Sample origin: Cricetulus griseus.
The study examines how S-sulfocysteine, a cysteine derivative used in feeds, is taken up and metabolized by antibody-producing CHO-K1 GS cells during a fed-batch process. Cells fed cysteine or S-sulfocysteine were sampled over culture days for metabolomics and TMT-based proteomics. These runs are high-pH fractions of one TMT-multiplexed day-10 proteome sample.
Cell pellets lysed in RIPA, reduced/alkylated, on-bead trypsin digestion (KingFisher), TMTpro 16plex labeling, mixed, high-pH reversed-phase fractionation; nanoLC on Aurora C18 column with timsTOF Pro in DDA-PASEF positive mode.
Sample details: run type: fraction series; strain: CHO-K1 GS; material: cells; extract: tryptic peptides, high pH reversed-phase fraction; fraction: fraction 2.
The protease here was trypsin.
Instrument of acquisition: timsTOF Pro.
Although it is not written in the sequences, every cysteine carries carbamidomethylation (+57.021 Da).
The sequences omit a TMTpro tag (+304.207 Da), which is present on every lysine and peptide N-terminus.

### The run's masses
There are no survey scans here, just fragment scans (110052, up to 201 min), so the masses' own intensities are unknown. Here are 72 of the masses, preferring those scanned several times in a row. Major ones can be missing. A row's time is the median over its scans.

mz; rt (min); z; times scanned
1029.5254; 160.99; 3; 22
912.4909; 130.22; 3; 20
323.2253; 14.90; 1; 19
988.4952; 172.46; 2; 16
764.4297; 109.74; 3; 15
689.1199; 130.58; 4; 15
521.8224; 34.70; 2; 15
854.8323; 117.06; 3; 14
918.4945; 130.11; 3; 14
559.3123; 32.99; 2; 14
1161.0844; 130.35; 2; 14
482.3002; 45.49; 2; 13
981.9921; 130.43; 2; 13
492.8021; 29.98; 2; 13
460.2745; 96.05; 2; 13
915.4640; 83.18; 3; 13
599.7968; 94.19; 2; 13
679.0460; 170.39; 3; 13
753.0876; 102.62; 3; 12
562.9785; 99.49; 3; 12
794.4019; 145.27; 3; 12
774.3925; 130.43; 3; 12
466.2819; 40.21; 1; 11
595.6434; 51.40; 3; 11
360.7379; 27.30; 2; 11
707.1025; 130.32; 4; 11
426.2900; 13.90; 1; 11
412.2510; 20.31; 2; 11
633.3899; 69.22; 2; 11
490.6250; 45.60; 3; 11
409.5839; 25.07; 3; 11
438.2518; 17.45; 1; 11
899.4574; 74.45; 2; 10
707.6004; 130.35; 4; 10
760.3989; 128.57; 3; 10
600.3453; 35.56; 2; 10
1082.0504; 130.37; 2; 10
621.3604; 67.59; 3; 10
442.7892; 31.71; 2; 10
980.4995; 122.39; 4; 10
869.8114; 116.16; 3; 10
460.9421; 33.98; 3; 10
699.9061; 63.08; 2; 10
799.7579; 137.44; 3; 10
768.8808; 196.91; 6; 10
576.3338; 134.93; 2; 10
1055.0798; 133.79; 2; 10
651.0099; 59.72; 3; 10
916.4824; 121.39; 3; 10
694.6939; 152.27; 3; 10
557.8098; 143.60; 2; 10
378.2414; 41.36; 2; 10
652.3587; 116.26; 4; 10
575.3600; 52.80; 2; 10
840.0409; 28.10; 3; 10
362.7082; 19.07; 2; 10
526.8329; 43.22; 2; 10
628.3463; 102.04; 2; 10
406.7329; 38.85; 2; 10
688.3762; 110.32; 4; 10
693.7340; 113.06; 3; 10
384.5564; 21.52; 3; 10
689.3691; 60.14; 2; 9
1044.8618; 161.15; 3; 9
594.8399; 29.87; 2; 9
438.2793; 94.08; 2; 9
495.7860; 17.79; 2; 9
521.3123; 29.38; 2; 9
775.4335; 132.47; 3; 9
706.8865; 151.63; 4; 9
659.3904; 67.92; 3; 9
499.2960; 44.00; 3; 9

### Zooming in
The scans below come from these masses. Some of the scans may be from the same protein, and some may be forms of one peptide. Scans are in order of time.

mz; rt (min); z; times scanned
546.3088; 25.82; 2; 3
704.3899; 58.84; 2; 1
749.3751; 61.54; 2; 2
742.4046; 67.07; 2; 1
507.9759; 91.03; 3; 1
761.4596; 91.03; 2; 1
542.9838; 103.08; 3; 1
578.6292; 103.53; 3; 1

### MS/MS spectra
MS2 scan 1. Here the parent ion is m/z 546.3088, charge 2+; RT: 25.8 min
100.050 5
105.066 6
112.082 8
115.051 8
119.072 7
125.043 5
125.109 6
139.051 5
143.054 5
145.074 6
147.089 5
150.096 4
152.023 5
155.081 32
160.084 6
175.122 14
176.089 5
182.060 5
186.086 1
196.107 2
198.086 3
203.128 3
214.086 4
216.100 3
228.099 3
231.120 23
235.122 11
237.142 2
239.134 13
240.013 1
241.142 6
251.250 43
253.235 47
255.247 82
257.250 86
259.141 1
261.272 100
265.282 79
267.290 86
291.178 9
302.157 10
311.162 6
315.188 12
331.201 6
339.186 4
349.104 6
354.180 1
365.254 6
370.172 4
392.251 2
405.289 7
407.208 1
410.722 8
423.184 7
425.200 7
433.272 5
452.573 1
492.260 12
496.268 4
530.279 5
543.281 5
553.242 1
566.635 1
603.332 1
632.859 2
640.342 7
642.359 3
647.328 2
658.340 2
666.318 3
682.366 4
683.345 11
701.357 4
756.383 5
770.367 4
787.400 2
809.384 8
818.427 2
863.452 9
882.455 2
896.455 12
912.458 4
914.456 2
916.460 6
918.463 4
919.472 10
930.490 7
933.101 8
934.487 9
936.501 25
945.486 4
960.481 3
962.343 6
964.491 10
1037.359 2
What each peak is: no assignments
Suggested sequence: not identified

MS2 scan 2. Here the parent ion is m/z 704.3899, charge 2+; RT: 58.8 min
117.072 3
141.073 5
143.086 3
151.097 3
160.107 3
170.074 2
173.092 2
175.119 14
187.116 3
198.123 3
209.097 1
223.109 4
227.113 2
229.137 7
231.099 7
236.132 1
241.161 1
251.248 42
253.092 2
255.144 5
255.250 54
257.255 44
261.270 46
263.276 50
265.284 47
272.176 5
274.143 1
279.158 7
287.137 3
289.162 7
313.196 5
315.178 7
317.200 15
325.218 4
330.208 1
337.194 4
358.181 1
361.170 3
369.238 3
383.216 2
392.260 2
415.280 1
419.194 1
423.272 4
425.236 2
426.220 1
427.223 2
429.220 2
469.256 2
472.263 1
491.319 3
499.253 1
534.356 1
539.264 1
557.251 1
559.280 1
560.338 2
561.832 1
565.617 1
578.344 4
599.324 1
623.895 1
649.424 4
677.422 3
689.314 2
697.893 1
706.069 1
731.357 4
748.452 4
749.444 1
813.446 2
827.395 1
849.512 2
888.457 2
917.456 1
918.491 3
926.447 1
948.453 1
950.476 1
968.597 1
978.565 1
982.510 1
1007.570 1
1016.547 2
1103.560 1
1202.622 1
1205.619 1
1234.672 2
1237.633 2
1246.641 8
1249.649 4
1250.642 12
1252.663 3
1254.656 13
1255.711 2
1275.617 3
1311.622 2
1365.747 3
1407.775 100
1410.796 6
What each peak is: 175.12 [y1+ +R]; 272.18 [y2+ +P]; 559.28 [y5+ +GTE]; 731.36 [y7+ +AT]; 917.46 [y9+ +SV]; 1016.55 [y10+ +V]; 491.32 [b2+ +SV]; 578.34 [b3+ +S]; 677.42 [b4+ +V]; 748.45 [b5+ +A]; 849.51 [b6+ +T]; 1007.57 [b8+ +GT]; 255.14 [y2-NH3+]; 560.34 [b3-H2O+]; 649.42 [a4+]; 1407.78 [p+]
Suggested sequence: SVSVATGTEPR (90%)

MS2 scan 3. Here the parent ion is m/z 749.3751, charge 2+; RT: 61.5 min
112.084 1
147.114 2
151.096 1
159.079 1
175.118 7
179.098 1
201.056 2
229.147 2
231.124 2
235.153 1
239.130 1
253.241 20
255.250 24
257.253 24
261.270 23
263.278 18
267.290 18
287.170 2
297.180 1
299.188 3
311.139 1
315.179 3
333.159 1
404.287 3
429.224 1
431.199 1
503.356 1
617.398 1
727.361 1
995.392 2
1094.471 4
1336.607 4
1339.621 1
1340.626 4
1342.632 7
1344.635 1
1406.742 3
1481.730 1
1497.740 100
What each peak is: 175.12 [y1+ +R]; 995.39 [y8+]; 1094.47 [y9+ +V]; 404.29 [b1+ +V]; 503.36 [b2+ +V]; 617.40 [b3+ +N]
Suggested sequence: VVNTQMCGER (90%)

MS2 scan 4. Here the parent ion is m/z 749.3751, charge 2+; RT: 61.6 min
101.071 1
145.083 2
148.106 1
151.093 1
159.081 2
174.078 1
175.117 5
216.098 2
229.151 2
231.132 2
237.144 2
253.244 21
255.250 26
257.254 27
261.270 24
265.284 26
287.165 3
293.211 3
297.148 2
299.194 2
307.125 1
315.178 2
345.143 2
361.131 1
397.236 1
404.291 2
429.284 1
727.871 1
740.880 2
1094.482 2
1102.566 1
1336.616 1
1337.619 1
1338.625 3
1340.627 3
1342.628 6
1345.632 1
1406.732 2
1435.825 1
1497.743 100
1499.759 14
What each peak is: 175.12 [y1+ +R]; 1094.48 [y9+]; 1497.74 [p+]; 101.07 [imm(Q)]
Suggested sequence: VVNTQMCGER (60%) or something unlisted (40%)

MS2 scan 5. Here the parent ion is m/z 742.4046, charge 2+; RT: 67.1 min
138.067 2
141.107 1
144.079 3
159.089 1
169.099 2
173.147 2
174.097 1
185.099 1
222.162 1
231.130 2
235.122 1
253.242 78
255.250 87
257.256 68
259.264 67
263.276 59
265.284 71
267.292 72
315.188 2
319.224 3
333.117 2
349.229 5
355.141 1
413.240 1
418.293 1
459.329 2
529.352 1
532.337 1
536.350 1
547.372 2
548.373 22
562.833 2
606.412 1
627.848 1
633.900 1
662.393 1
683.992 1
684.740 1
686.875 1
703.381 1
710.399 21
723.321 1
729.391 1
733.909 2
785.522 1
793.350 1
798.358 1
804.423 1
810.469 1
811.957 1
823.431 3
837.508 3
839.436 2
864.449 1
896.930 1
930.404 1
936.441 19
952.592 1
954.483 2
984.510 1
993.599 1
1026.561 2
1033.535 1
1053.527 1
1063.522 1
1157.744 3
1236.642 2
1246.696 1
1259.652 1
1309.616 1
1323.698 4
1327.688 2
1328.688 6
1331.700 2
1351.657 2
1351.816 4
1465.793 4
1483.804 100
What each peak is: 548.37 [y2+ +PK]; 823.43 [y4+ +DC]; 418.29 [b1+ +I]; 936.44 [b5+]; 1483.80 [p+]
Suggested sequence: IQDDCPK (85%) or something unlisted (15%)

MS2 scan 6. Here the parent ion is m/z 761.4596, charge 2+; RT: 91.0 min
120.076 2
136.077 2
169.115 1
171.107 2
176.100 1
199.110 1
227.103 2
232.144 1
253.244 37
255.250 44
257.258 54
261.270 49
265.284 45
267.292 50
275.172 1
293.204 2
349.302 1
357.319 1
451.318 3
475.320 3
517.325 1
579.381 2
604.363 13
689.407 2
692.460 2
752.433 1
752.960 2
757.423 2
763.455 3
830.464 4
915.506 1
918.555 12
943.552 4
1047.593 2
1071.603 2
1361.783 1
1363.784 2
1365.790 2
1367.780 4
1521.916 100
What each peak is: 451.32 [y1+ +K]; 579.38 [y2+ +Q]; 692.46 [y3+ +I]; 918.56 [y5+ +PE]; 1047.59 [y6+ +E]; 475.32 [b2+ +GL]; 604.36 [b3+ +E]; 830.46 [b5+ +PE]; 943.55 [b6+ +I]; 1071.60 [b7+ +Q]; 752.96 [p-NH3++]; 1521.92 [p+]
Suggested sequence: GLEPEIQK (90%)

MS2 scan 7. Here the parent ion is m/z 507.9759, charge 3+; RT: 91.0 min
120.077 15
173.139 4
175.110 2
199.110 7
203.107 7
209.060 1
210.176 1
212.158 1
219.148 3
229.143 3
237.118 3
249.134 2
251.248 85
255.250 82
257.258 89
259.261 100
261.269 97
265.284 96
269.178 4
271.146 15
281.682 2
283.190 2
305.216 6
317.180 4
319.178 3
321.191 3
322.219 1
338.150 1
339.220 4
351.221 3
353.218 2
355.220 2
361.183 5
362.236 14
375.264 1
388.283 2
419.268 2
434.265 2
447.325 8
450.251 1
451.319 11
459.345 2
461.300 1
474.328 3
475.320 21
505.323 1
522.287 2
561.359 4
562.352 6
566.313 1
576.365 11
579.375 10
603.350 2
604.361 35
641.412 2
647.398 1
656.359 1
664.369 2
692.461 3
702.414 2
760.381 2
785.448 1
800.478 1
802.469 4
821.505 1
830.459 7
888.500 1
The same neutral mass as scan 6, in a different charge state and at about the same time. The peaks in common include that scan's b2+, b3+, b5+, y1+, y2+ and y3+.
What each peak is: 451.32 [y1+ +K]; 579.38 [y2+ +Q]; 692.46 [y3+ +I]; 821.51 [y4+ +E]; 362.24 [b1+ +G]; 475.32 [b2+ +L]; 604.36 [b3+ +E]; 830.46 [b5+ +PE]; 562.35 [y2-NH3+]; 281.68 [y2-NH3++]; 447.33 [a2+]; 576.37 [a3+]; 305.22 [tag ion]
Suggested sequence: GLEPEIQK (99%)

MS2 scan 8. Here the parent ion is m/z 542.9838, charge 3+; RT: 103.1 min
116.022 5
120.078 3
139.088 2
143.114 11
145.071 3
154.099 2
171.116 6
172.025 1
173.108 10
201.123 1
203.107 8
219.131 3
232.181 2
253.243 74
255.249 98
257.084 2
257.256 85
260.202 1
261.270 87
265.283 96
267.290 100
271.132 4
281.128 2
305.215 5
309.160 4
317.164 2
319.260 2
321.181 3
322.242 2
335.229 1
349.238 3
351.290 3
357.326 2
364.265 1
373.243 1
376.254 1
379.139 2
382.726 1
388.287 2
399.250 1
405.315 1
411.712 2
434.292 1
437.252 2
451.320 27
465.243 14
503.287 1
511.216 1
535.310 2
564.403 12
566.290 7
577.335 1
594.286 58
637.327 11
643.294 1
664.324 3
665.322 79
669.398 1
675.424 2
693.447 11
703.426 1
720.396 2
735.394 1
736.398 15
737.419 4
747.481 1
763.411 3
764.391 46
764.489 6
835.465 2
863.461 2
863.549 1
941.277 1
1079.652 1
What each peak is: 451.32 [y1+ +K]; 564.40 [y2+ +L]; 693.45 [y3+ +E]; 764.49 [y4+ +A]; 863.55 [y5+ +V]; 465.24 [b1+ +C]; 594.29 [b2+ +E]; 665.32 [b3+ +A]; 764.39 [b4+ +V]; 863.46 [b5+ +V]; 434.29 [y1-NH3+]; 437.25 [a1+]; 566.29 [a2+]; 637.33 [a3+]; 736.40 [a4+]; 835.47 [a5+]; 305.22 [tag ion]
Suggested sequence: CEAVVAELK (99%)

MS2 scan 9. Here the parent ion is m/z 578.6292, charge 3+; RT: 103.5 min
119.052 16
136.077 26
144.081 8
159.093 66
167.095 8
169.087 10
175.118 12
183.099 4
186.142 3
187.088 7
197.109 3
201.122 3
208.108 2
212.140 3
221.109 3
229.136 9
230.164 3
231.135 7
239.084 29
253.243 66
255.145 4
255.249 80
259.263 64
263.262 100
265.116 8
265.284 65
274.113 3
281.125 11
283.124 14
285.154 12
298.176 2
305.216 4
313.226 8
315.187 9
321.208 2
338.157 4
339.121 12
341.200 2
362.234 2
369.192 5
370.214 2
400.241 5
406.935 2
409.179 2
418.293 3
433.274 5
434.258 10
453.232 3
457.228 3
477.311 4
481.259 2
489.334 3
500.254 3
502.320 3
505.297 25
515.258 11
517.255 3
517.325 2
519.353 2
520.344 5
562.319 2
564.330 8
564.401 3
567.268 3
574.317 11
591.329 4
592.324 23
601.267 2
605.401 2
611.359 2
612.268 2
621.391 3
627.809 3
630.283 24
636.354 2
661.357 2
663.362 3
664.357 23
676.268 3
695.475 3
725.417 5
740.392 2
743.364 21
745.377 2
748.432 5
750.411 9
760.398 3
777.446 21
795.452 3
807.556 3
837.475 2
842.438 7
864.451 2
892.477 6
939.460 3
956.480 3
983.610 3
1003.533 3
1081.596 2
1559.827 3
What each peak is: 175.12 [y1+ +R]; 515.26 [y4+ +DQP]; 630.28 [y5+ +D]; 743.36 [y6+ +L]; 842.44 [y7+ +V]; 956.48 [y8+ +N]; 434.26 [b1+ +E]; 505.30 [b2+ +A]; 592.32 [b3+ +S]; 255.15 [y2-NH3+]; 612.27 [y5-H2O+]; 939.46 [y8-NH3+]; 574.32 [b3-H2O+]; 760.40 [b4-H2O+]; 564.33 [a3+]; 159.09 [imm(W)]; 305.22 [tag ion]
Suggested sequence: EASWNVLDDQPR (99%)

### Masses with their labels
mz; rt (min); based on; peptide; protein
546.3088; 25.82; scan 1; no label; -
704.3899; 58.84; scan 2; SVSVATGTEPR; Cep131
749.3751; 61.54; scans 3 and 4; VVNTQMCGER; Cep131
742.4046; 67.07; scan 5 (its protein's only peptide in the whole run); IQDDCPK; Type-1 angiotensin II receptor (A0A3L7HXT5) (rests on one peptide)
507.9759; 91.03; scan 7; GLEPEIQK; Cep131
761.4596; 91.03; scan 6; GLEPEIQK; Cep131
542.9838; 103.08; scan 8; CEAVVAELK; Cep131
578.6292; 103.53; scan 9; EASWNVLDDQPR; Cep131

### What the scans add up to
- Scans 2, 3, 6, 7, 8 and 9: 5 peptides of Centrosomal protein of 131 kDa isoform X1 (Cep131, A0A9J7JNT5). These scans cover residues 45-55, 123-134, 644-652, 706-713 and 973-982 of its 1072 residues. Scan 4 may belong here too.